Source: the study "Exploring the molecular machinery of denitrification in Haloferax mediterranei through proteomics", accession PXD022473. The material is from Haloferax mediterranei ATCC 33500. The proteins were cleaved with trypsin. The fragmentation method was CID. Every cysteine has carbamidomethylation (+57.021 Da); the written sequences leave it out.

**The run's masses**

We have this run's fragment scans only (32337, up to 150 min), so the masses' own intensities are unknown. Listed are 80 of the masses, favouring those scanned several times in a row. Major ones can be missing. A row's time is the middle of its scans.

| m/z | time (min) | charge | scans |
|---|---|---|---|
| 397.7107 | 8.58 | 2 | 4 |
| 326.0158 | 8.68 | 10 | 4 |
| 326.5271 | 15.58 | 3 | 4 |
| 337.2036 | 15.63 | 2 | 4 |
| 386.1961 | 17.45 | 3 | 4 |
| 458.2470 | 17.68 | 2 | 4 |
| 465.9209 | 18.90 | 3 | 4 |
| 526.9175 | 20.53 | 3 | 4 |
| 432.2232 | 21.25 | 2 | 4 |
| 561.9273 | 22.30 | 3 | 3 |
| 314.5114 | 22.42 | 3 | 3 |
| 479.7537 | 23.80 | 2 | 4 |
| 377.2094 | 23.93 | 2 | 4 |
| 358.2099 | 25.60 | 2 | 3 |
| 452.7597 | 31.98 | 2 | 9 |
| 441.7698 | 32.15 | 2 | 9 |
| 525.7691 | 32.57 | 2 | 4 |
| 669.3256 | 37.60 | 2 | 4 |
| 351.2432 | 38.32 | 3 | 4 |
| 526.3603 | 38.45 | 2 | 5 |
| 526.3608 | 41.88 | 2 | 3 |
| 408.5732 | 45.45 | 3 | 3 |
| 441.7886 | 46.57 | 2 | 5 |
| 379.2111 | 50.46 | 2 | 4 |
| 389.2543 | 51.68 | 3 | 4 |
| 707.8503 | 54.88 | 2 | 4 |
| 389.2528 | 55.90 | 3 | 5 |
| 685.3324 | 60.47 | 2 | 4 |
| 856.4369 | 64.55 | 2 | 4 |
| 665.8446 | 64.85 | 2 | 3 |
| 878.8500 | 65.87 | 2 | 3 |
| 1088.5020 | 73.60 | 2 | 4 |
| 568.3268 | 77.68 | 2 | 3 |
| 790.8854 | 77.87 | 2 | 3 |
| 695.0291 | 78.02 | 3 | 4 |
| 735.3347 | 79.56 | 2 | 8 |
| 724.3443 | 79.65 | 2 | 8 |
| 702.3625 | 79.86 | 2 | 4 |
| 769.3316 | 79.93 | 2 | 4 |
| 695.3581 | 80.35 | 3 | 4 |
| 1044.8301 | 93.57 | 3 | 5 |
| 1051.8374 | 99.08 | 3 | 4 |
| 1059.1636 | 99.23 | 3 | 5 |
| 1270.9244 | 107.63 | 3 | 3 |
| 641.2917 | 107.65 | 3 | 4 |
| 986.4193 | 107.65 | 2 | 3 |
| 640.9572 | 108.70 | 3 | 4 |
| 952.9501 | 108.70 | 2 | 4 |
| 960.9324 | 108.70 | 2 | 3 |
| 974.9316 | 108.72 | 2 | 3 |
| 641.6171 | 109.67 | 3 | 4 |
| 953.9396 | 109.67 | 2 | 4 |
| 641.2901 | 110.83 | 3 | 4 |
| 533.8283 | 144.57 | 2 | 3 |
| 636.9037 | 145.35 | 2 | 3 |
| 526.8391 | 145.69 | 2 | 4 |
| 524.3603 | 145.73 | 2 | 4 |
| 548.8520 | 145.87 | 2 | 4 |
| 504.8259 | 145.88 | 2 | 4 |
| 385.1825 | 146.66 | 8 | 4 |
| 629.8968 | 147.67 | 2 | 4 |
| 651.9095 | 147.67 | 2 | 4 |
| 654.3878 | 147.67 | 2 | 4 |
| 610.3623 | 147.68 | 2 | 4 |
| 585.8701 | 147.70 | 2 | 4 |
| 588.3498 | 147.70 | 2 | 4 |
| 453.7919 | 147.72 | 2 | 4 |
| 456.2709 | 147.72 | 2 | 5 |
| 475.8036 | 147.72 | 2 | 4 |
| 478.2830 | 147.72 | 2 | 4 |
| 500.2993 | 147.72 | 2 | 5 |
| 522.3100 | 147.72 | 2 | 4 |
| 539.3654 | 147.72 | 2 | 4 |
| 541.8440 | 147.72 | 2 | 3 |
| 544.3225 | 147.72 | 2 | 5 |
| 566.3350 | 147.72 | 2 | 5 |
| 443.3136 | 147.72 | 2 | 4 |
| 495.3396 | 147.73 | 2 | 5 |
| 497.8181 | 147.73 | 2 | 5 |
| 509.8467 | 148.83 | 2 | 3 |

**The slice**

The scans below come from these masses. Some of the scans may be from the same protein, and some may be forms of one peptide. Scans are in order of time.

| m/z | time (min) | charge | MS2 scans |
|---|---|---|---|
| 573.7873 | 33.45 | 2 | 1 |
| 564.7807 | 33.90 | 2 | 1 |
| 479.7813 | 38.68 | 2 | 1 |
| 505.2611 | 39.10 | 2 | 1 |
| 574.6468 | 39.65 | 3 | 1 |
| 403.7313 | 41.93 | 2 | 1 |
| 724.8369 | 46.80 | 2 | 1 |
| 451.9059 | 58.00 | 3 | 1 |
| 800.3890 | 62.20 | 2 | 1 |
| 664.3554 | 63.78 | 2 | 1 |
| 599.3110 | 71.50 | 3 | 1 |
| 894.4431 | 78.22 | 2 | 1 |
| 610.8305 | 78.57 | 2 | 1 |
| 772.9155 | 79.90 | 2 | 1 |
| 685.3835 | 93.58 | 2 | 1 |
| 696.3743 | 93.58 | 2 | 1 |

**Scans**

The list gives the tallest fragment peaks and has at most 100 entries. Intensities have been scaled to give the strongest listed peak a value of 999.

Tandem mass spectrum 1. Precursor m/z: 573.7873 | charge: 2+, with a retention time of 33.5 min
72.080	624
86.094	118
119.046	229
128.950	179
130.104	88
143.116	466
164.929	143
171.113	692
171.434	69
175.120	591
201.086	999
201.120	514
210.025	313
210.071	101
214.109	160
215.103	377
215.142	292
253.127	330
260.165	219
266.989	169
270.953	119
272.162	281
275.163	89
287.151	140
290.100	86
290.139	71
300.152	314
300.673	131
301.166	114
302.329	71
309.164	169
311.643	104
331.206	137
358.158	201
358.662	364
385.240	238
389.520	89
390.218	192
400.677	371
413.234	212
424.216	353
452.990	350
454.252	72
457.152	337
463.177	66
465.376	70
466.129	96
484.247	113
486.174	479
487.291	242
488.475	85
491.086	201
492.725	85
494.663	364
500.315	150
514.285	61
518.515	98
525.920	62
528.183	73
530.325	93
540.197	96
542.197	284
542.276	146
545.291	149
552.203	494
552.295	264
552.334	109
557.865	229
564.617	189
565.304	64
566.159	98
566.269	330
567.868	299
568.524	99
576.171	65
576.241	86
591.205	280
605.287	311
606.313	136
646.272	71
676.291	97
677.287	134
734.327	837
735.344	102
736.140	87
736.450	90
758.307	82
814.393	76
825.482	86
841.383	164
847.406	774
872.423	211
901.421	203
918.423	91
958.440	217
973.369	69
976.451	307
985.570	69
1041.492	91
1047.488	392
Top hit: VAELESEVDR
Estimated confidence: 99%
Source protein: DUF7527 domain-containing protein (HFX_1143, I3R3P9)
Labelled peaks: 72.08: immonium V | 86.09: immonium L/I | 143.12: a2 | 171.11: b2 | 175.12: y1 | 272.16: a3 | 290.14: y2 | 300.15: b3 | 358.66: y6-H2O^2 | 385.24: a4 | 413.23: b4 | 424.22: y7^2 | 514.29: a5 | 542.28: b5 | 605.29: y5 | 734.33: y6 | 847.41: y7 | 958.44: y8-H2O | 976.45: y8 | 1047.49: y9

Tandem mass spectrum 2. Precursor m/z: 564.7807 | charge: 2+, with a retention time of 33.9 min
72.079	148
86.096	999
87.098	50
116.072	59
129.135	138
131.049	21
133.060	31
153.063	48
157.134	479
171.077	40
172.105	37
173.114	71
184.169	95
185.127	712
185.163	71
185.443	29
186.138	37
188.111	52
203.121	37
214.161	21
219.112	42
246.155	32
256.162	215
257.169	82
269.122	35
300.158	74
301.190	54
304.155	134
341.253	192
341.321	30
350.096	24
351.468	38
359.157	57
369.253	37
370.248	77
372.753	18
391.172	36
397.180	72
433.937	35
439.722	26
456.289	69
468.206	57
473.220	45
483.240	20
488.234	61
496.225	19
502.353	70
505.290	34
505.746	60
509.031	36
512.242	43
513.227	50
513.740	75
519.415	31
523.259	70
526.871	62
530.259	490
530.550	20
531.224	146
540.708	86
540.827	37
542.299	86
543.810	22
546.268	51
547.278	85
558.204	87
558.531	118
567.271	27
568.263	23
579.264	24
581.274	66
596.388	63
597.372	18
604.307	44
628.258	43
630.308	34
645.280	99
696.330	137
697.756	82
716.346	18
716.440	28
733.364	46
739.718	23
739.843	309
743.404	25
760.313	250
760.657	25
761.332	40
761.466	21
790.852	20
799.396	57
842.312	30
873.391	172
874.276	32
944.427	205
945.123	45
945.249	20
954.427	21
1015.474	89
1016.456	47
Top hit: LAAIDDPEER
Estimated confidence: 99%
Source protein: Acyl-CoA carboxylase subunit beta (HFX_1513, I3R4R0)
Labelled peaks: 86.10: immonium L/I | 87.10: immonium L/I iso1 | 157.13: a2 | 185.13: b2 | 256.16: b3 | 341.25: a4 | 369.25: b4 | 512.24: y4-H2O | 513.23: y4-NH3 | 530.26: y4 | 628.26: y5-NH3 | 645.28: y5 | 760.31: y6 | 873.39: y7 | 944.43: y8 | 954.43: b9 | 1015.47: y9

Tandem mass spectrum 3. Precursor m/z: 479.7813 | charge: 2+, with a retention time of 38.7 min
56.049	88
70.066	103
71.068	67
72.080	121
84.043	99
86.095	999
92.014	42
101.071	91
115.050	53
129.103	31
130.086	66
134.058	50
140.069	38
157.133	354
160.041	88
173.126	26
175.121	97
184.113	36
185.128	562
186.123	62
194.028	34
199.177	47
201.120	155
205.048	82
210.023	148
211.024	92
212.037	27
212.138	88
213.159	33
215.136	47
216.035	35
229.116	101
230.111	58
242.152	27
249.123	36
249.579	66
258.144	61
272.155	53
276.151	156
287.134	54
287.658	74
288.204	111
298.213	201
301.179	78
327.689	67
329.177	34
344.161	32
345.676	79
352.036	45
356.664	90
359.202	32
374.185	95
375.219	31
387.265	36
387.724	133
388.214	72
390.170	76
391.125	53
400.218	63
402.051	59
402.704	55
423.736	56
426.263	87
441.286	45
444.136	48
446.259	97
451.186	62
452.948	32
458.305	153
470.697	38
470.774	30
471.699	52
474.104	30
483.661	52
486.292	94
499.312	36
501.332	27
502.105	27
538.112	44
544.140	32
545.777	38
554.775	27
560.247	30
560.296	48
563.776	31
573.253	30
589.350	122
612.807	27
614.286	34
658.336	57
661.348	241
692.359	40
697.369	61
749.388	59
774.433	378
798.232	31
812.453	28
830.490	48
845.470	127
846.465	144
Top hit: LALSQAVEK
Estimated confidence: 99%
Source protein: YjiH family protein (HFX_1850, I3R5N8)
Labelled peaks: 72.08: immonium V | 84.04: immonium E-H2O | 86.10: immonium L/I | 101.07: immonium Q | 129.10: y1-H2O | 130.09: y1-NH3 | 157.13: a2 | 185.13: b2 | 201.12: internal LS | 229.12: internal VE | 258.14: y2-H2O | 276.15: y2 | 287.13: internal SQA | 287.66: y5^2 | 298.21: b3 | 375.22: y3 | 387.72: y7^2 | 400.22: internal ALSQ | 446.26: y4 | 470.77: p-H2O^2 | 661.35: y6 | 774.43: y7 | 812.45: b8 | 845.47: y8

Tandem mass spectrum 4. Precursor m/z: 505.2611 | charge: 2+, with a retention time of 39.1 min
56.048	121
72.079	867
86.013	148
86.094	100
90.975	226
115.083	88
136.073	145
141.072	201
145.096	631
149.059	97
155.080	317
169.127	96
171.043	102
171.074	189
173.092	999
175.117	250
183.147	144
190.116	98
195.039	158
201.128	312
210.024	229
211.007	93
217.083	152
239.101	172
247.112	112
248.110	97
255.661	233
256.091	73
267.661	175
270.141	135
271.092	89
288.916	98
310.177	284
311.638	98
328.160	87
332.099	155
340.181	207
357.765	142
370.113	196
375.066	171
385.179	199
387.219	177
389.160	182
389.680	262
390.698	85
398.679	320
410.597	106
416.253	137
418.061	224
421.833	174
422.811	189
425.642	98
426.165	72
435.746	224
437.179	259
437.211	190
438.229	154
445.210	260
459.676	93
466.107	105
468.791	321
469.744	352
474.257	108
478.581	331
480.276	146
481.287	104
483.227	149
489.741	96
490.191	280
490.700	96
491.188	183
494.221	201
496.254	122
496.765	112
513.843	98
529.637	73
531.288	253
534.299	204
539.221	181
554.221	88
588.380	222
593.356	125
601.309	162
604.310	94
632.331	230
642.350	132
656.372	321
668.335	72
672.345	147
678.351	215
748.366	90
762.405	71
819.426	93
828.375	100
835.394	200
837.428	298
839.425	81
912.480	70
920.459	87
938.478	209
Top hit: ATDEIGIYK
Estimated confidence: 50%
Close rivals: another sequence or form 50%
Source protein: DUF7527 domain-containing protein (HFX_1143, I3R3P9), if the peptide is right
Labelled peaks: 86.09: immonium L/I | 136.07: immonium Y | 145.10: a2 | 155.08: b2-H2O | 173.09: b2 | 310.18: y2 | 469.74: y8^2 | 480.28: y4 | 496.25: p-H2O^2 | 593.36: y5 | 819.43: y7-H2O | 837.43: y7 | 920.46: y8-H2O | 938.48: y8

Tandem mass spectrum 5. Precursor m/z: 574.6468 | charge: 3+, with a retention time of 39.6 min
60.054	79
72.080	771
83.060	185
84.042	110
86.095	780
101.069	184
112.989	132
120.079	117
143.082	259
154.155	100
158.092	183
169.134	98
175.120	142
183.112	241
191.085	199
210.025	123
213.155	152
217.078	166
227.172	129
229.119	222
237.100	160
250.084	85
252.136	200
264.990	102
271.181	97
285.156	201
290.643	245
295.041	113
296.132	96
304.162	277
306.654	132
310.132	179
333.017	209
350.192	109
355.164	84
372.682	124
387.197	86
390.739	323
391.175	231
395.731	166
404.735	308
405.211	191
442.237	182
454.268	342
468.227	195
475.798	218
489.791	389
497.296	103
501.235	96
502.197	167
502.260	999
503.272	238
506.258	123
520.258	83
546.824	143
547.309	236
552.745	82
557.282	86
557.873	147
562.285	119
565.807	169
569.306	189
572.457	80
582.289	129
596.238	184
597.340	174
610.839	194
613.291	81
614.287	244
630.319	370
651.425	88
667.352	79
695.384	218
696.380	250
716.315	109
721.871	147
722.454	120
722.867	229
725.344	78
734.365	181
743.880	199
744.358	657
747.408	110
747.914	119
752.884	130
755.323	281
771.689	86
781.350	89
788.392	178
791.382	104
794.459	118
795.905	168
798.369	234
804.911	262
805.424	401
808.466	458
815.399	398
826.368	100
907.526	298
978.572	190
Top hit: IDGRPVGIVANQPTER
Estimated confidence: 99%
Source protein: Acyl-CoA carboxylase subunit beta (HFX_1513, I3R4R0)
Labelled peaks: 72.08: immonium V | 86.10: immonium L/I | 158.09: y1-NH3 | 175.12: y1 | 229.12: b2 | 285.16: internal VAN | 304.16: y2 | 306.65: y5-H2O^2 | 372.68: y6^2 | 387.20: y3-H2O | 395.73: b8-H2O^2 | 404.74: b8^2 | 405.21: y3 | 442.24: b4 | 454.27: b9^2 | 489.79: b10^2 | 502.26: y4 | 610.84: b12^2 | 613.29: y5-NH3 | 630.32: y5 | 695.38: b7 | 744.36: y6 | 747.41: y14^2 | 747.91: y14^2 iso1 | 798.37: y7-NH3 | 804.91: y15^2 | 808.47: b8 | 815.40: y7 | 907.53: b9 | 978.57: b10

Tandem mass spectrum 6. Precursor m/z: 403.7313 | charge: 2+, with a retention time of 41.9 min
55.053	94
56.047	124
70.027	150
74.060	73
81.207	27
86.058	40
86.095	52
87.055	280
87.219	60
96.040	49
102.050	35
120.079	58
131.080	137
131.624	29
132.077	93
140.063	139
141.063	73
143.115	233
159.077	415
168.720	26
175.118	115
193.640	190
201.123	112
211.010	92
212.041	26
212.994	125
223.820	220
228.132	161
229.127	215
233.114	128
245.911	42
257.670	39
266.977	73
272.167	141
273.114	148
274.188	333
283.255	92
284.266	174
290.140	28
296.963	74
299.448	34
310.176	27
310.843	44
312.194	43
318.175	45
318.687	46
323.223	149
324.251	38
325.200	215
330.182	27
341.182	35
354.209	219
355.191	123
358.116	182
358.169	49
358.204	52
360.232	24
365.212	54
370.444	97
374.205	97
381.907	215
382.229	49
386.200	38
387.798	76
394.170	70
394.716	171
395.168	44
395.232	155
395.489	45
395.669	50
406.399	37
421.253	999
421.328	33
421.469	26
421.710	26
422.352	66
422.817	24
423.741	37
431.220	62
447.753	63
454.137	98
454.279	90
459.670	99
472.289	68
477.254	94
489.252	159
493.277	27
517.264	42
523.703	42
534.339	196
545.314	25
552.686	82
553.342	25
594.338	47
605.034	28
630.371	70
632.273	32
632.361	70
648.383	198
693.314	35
Top hit: GTNLFVR
Estimated confidence: 99%
Source protein: DUF7527 domain-containing protein (HFX_1143, I3R3P9)
Labelled peaks: 74.06: immonium T | 86.10: immonium L/I | 87.06: immonium N | 120.08: immonium F | 131.08: a2 | 159.08: b2 | 175.12: y1 | 273.11: b3 | 274.19: y2 | 386.20: b4 | 421.25: y3 | 534.34: y4 | 648.38: y5

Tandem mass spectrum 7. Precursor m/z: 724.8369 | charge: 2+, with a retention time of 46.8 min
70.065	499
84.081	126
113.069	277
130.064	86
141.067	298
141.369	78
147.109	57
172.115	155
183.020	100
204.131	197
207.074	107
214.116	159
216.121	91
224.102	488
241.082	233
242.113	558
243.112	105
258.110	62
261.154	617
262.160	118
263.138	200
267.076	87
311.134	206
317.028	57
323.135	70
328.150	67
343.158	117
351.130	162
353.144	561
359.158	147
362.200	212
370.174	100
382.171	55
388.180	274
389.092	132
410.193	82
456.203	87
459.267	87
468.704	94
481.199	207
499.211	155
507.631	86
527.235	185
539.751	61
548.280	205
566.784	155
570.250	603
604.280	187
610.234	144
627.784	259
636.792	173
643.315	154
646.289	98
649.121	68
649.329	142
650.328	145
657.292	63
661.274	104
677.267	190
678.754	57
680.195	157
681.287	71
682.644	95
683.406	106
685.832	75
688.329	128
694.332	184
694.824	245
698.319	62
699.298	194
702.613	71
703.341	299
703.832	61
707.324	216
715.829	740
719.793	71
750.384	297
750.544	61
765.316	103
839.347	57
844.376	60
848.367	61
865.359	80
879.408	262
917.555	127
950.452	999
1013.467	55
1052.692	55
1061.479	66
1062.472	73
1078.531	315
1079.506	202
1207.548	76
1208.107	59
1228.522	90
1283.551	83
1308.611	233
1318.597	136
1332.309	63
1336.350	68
Top hit: [+43.0058]-PTEQAETTWTGGK
Estimated confidence: 80%
Close rivals: another sequence or form 20%
Source protein: Peroxiredoxin (osmC, I3R4D7), if the peptide is right
Labelled peaks: 70.07: immonium P | 84.08: immonium K-NH3 | 113.07: a1 | 141.07: b1 | 204.13: y2 | 214.12: a2 | 224.10: b2-H2O | 242.11: b2 | 261.15: y3 | 343.16: a3 | 353.14: b3-H2O | 362.20: y4 | 481.20: b4-H2O | 499.21: b4 | 548.28: y5 | 570.25: b5 | 604.28: y11^2 | 646.29: y12-NH3^2 | 649.33: y6 | 681.29: b6-H2O | 699.30: b6 | 715.83: p-H2O^2 | 750.38: y7 | 879.41: y8 | 950.45: y9 | 1061.48: y10-NH3 | 1078.53: y10 | 1207.55: y11 | 1228.52: b11-NH3 | 1308.61: y12

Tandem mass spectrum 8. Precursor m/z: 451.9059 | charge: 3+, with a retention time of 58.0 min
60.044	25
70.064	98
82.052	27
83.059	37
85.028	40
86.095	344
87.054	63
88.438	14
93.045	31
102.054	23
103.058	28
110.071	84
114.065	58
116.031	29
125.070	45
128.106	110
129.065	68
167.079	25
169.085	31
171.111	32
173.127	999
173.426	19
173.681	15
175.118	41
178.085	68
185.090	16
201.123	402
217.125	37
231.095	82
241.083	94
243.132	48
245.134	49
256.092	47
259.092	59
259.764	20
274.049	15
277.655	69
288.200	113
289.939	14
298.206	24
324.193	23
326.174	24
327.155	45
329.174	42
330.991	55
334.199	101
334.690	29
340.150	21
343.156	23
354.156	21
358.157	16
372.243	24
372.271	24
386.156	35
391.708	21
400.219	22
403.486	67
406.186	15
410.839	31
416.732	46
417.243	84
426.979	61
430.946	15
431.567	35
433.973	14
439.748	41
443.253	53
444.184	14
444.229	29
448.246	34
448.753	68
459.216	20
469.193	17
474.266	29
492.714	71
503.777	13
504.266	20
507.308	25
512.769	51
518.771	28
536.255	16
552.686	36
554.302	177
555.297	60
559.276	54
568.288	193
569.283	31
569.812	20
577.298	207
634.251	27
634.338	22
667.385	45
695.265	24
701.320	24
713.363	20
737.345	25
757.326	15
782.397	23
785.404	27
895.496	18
Top hit: SIEELDLHEIR
Estimated confidence: 99%
Source protein: YjiH family protein (HFX_1850, I3R5N8)
Labelled peaks: 60.04: a1 | 86.10: immonium L/I | 102.05: immonium E | 110.07: immonium H | 173.13: a2 | 175.12: y1 | 201.12: b2 | 231.10: internal EE-CO | 241.08: internal EE-H2O | 243.13: internal IE | 259.09: internal EE | 277.66: y4^2 | 288.20: y2 | 334.20: y5^2 | 340.15: internal ELD-H2O | 358.16: internal ELD | 391.71: y6^2 | 400.22: y3-NH3 | 417.24: y3 | 448.25: y7^2 | 459.22: b4 | 503.78: y8-H2O^2 | 504.27: y8-NH3^2 | 512.77: y8^2 | 554.30: y4 | 568.29: y9-H2O^2 | 577.30: y9^2 | 667.39: y5 | 782.40: b7-H2O | 895.50: y7

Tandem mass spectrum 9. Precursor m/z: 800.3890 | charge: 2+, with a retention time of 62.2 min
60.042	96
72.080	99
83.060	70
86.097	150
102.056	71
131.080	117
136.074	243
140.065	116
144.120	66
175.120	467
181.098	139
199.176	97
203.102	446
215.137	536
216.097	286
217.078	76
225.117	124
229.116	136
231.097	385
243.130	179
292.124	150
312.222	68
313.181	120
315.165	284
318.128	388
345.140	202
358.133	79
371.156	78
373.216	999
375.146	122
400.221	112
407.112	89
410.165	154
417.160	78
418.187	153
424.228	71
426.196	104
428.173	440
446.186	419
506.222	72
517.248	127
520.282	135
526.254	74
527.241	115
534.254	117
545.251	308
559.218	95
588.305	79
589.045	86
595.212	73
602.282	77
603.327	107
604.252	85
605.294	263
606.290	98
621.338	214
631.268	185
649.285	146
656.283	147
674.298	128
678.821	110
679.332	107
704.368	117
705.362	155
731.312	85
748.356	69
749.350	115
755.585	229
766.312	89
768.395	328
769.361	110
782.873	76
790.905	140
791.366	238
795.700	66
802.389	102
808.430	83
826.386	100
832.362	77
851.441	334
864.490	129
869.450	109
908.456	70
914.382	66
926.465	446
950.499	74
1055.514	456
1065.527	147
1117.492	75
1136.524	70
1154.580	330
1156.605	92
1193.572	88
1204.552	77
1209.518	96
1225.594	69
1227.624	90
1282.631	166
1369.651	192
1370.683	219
Top hit: TESGAVEGTFTFPTR
Estimated confidence: 99%
Source protein: Peroxiredoxin (osmC, I3R4D7)
Labelled peaks: 72.08: immonium V | 175.12: y1 | 203.10: a2 | 216.10: internal SGA | 217.08: internal ES | 229.12: internal VE | 231.10: b2 | 315.17: internal SGAV | 318.13: b3 | 345.14: internal ESGA | 373.22: y3 | 375.15: b4 | 418.19: a5 | 428.17: b5-H2O | 446.19: b5 | 520.28: y4 | 527.24: b6-H2O | 545.25: b6 | 603.33: y5-H2O | 621.34: y5 | 656.28: b7-H2O | 674.30: b7 | 731.31: b8 | 768.40: y6 | 791.37: p-H2O^2 | 832.36: b9 | 851.44: y7-H2O | 869.45: y7 | 908.46: y8-H2O | 926.47: y8 | 1055.51: y9 | 1154.58: y10 | 1209.52: b12-H2O | 1225.59: y11 | 1282.63: y12 | 1369.65: y13

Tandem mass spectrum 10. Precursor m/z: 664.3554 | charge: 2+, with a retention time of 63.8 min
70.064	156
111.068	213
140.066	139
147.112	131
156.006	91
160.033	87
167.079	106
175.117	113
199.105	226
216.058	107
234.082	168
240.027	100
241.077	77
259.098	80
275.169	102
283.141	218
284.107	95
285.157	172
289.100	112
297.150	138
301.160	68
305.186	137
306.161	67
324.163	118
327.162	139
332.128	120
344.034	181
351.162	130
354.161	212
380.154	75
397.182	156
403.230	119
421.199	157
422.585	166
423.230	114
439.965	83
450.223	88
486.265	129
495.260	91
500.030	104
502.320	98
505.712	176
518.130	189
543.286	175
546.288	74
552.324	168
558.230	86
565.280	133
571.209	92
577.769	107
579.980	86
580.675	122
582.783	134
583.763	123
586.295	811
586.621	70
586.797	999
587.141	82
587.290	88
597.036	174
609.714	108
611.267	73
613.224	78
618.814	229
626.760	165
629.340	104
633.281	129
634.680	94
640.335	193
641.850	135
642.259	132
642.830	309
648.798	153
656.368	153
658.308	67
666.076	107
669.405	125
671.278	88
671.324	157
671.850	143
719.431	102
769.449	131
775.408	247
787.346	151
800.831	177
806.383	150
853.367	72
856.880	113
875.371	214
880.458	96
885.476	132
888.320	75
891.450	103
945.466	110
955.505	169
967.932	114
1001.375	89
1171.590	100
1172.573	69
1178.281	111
Top hit: EEIADILGGGPQK as its M+1 isotope
Estimated confidence: 80%
Close rivals: another sequence or form 20%
Source protein: Acyl-CoA carboxylase subunit beta (HFX_1513, I3R4R0), if the peptide is right
Labelled peaks: 70.06: immonium P | 147.11: y1 | 241.08: b2-H2O | 275.17: y2 | 354.16: b3-H2O | 486.27: y5 | 543.29: y6 | 558.23: b5 | 656.37: y7 | 671.32: b6 | 769.45: y8 | 955.51: y10

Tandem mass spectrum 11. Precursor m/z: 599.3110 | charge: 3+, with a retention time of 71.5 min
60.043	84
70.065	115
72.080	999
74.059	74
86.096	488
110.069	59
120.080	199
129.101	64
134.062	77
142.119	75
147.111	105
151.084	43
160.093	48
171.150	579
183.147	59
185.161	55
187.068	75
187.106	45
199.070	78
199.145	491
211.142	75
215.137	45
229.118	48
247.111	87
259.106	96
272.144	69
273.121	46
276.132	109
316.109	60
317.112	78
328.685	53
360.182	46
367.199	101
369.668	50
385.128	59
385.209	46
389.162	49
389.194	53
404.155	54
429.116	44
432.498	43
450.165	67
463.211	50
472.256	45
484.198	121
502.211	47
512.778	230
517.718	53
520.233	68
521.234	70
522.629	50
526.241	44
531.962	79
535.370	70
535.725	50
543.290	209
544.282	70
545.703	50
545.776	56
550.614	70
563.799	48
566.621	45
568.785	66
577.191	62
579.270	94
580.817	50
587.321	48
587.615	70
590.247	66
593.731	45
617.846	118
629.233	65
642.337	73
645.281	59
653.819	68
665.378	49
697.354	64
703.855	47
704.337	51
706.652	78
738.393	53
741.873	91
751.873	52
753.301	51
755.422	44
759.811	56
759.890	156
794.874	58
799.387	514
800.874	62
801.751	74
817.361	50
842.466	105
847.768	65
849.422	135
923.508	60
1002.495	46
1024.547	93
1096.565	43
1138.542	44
Top hit: VVDAESVFELKPDYGK
Estimated confidence: 90%
Source protein: Acyl-CoA carboxylase subunit beta (HFX_1513, I3R4R0)
Labelled peaks: 60.04: immonium S | 70.07: immonium P | 72.08: immonium V | 74.06: y1^2 | 86.10: immonium L/I | 120.08: immonium F | 129.10: y1-H2O | 147.11: y1 | 171.15: a2 | 187.07: internal DA | 187.11: y2-NH3 | 199.15: b2 | 367.20: y3 | 385.21: b4 | 579.27: y5 | 697.35: y12-H2O^2 | 741.87: y13^2 | 799.39: y14^2 | 1096.57: y9

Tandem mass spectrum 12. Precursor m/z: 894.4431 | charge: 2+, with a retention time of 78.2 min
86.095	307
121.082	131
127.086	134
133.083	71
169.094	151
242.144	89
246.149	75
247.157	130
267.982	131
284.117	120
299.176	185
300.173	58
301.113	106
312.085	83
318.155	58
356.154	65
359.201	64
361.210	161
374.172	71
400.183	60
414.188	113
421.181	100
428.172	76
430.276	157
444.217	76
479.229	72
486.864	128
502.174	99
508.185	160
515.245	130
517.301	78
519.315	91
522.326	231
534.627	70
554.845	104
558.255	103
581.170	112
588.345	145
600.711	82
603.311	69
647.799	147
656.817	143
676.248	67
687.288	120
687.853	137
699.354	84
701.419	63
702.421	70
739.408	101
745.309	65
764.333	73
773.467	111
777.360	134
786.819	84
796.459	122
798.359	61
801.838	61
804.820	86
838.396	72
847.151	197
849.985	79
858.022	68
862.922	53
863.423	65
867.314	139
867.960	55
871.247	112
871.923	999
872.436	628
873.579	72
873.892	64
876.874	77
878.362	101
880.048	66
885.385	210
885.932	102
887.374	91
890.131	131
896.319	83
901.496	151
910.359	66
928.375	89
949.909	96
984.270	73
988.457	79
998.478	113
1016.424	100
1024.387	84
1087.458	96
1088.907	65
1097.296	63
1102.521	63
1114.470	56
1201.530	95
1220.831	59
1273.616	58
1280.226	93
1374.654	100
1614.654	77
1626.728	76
Top hit: IGDGATGDEAEAIASALAR
Estimated confidence: 99%
Source protein: Acyl-CoA carboxylase subunit beta (HFX_1513, I3R4R0)
Labelled peaks: 86.10: immonium L/I | 430.28: y4 | 515.25: b6 | 517.30: y5 | 588.35: y6 | 687.29: b8 | 687.85: y14^2 | 701.42: y7 | 885.93: p-NH3^2 | 887.37: b10 | 901.50: y9 | 1016.42: b11 | 1087.46: b12 | 1273.62: y13

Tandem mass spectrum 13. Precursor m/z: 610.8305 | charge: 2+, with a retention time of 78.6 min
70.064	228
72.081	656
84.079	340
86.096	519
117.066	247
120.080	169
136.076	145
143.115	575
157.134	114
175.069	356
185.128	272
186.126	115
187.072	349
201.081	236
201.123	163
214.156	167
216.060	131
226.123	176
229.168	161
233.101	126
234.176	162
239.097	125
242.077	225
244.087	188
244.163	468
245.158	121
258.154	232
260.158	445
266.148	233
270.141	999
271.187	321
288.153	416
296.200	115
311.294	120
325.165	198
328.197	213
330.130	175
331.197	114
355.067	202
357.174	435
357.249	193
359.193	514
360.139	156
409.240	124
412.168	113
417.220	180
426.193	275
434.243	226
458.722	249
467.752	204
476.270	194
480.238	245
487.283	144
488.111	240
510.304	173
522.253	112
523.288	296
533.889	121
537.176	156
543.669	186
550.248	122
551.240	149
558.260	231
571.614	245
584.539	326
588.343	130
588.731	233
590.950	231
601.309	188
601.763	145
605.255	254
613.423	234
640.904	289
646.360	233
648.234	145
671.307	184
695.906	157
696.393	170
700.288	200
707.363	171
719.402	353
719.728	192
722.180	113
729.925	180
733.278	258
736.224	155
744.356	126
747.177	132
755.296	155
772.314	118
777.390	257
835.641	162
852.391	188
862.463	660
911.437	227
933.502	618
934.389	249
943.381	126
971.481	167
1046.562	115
Top hit: SSLAGVFDSIPK
Estimated confidence: 99%
Source protein: DUF7527 domain-containing protein (HFX_1143, I3R3P9)
Labelled peaks: 70.06: immonium P | 72.08: immonium V | 86.10: immonium L/I | 120.08: immonium F | 175.07: b2 | 244.16: y2 | 260.16: a3 | 270.14: b3-H2O | 288.15: b3 | 331.20: a4 | 357.25: y3 | 359.19: b4 | 777.39: b8 | 862.46: y8 | 933.50: y9

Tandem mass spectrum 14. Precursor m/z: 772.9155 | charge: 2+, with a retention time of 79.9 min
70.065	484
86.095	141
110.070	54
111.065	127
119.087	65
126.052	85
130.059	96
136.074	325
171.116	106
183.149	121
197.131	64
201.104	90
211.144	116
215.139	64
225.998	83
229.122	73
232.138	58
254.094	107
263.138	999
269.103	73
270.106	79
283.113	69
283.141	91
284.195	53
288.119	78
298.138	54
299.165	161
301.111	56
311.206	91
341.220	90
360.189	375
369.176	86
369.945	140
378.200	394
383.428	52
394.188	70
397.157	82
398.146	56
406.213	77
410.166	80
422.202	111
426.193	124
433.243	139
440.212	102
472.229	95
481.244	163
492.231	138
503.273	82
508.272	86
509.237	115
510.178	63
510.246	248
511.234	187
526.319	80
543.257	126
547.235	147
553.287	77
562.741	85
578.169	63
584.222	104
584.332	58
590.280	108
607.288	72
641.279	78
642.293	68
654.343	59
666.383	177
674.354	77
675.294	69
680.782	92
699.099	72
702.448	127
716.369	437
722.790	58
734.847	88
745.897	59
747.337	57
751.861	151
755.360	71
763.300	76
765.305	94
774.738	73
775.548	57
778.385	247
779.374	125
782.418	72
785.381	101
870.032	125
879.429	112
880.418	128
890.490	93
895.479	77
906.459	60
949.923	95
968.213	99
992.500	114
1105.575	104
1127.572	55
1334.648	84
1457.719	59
Top hit: LPGDGLLTGAAAFEGR
Estimated confidence: 90%
Source protein: Acyl-CoA carboxylase subunit beta (HFX_1513, I3R4R0)
Labelled peaks: 70.07: immonium P | 86.10: immonium L/I | 183.15: a2 | 211.14: b2 | 232.14: y2 | 270.11: internal PGD | 284.20: internal GLL | 422.20: b5-H2O | 440.21: b5 | 553.29: b6 | 666.38: b7 | 716.37: y15^2 | 778.39: y8 | 879.43: y9 | 895.48: b10 | 992.50: y10 | 1334.65: y14

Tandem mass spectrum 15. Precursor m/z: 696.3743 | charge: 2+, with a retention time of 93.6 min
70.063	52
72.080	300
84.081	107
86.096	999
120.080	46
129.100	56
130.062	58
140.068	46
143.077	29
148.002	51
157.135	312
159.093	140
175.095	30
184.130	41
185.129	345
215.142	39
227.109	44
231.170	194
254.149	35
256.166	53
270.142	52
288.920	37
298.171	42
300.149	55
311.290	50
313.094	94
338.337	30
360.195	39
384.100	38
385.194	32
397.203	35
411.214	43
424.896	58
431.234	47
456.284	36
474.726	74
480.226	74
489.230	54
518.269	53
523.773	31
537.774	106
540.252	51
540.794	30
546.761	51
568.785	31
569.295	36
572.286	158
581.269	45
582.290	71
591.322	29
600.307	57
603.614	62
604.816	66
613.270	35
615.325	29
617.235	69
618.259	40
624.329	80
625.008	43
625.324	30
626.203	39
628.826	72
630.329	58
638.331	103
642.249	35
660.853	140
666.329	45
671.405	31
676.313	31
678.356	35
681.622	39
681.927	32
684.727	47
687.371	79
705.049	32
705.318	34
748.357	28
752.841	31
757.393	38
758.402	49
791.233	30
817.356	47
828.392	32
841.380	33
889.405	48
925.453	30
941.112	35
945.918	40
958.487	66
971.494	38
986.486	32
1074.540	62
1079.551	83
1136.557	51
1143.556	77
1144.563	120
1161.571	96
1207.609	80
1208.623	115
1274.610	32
Top hit: ALAGPEITLDASLV, carrying a sodium ion in place of a proton (+21.982 Da) at an undetermined site
Estimated confidence: 40%
Close rivals: another sequence or form 60%
Source protein: Peroxiredoxin (osmC, I3R4D7), if the peptide is right
Labelled peaks: 70.06: immonium P | 72.08: immonium V | 86.10: immonium L/I | 157.14: a2 | 185.13: b2 | 231.17: y2 | 256.17: b3 | 687.37: p-H2O^2 | 1074.54: b11 | 1079.55: y10 | 1143.56: b12-H2O | 1161.57: b12 | 1207.61: y12 | 1208.62: y12 iso1

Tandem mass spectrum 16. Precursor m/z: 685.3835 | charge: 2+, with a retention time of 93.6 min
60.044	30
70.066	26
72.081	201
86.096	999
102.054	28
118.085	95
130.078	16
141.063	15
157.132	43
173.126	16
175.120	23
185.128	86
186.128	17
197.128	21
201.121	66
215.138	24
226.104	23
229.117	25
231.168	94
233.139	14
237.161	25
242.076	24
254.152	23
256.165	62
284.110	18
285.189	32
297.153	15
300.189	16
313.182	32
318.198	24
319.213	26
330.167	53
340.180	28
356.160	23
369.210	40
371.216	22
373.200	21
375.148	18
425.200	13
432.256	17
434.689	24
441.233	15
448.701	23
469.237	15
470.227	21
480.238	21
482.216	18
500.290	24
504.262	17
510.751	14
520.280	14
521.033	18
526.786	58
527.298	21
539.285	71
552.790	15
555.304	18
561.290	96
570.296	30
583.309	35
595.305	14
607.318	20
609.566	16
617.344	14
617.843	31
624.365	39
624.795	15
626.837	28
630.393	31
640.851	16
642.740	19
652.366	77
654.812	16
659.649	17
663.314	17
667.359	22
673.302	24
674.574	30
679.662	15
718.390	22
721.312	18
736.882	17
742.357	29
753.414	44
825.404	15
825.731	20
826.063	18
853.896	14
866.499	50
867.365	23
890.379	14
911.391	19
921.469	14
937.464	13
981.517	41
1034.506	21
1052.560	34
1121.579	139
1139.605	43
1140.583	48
Top hit: ALAGPEITLDASLV
Estimated confidence: 99%
Source protein: Peroxiredoxin (osmC, I3R4D7)
Labelled peaks: 60.04: immonium S | 70.07: immonium P | 72.08: immonium V | 86.10: immonium L/I | 102.05: immonium E | 118.09: y1 | 157.13: a2 | 173.13: internal SL-CO | 185.13: b2 | 197.13: internal IT-H2O | 201.12: internal SL | 215.14: internal IT | 229.12: internal LD | 231.17: y2 | 256.17: b3 | 285.19: a4 | 300.19: y3-H2O | 313.18: b4 | 318.20: y3 | 441.23: internal PEIT | 504.26: y5 | 539.29: b6 | 617.34: y6 | 624.37: a7 | 652.37: b7 | 718.39: y7 | 753.41: b8 | 866.50: b9 | 981.52: b10 | 1052.56: b11 | 1121.58: b12-H2O | 1139.61: b12

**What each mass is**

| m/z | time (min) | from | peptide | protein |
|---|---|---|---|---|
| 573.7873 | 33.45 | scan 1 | VAELESEVDR | DUF7527 domain-containing protein (I3R3P9) |
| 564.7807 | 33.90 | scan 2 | LAAIDDPEER | Acyl-CoA carboxylase subunit beta (I3R4R0) |
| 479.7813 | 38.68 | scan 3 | LALSQAVEK | YjiH family protein (I3R5N8) |
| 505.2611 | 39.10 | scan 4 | ATDEIGIYK (uncertain) | DUF7527 domain-containing protein (I3R3P9), if the peptide is right |
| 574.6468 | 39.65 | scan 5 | IDGRPVGIVANQPTER | Acyl-CoA carboxylase subunit beta (I3R4R0) |
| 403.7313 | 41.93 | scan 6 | GTNLFVR | DUF7527 domain-containing protein (I3R3P9) |
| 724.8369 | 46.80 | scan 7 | [+43.0058]-PTEQAETTWTGGK (uncertain) | osmC, if the peptide is right |
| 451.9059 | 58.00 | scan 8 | SIEELDLHEIR | YjiH family protein (I3R5N8) |
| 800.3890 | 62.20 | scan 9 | TESGAVEGTFTFPTR | osmC |
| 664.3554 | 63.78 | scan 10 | EEIADILGGGPQK as its M+1 isotope (uncertain) | Acyl-CoA carboxylase subunit beta (I3R4R0), if the peptide is right |
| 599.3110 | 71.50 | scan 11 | VVDAESVFELKPDYGK | Acyl-CoA carboxylase subunit beta (I3R4R0) |
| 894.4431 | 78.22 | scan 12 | IGDGATGDEAEAIASALAR | Acyl-CoA carboxylase subunit beta (I3R4R0) |
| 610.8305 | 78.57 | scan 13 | SSLAGVFDSIPK | DUF7527 domain-containing protein (I3R3P9) |
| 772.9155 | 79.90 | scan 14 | LPGDGLLTGAAAFEGR | Acyl-CoA carboxylase subunit beta (I3R4R0) |
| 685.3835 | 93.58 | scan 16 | ALAGPEITLDASLV | osmC |
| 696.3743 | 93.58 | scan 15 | ALAGPEITLDASLV with a sodium ion in place of a proton (+21.982 Da); the site is not settled (only a guess) | osmC, if the peptide is right |

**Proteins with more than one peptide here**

- Scans 1, 6 and 13: 3 peptides of DUF7527 domain-containing protein (HFX_1143, I3R3P9). These scans cover residues 476-485, 510-516 and 593-604 of its 738 residues. Scan 4 may belong here too.
- Scans 2, 5, 11, 12 and 14: 5 peptides of Acyl-CoA carboxylase subunit beta (HFX_1513, I3R4R0). These scans cover residues 5-23, 134-149, 357-372, 381-396 and 511-520 of its 582 residues. Scan 10 may belong here too.
- Scans 3 and 8: 2 peptides of YjiH family protein (HFX_1850, I3R5N8). These scans cover residues 19-29 and 308-316 of its 474 residues.
- Scans 9 and 16: 2 peptides of Peroxiredoxin (osmC, I3R4D7). These scans cover residues 22-36 and 128-141 of its 141 residues. Scans 7 and 15 may belong here too.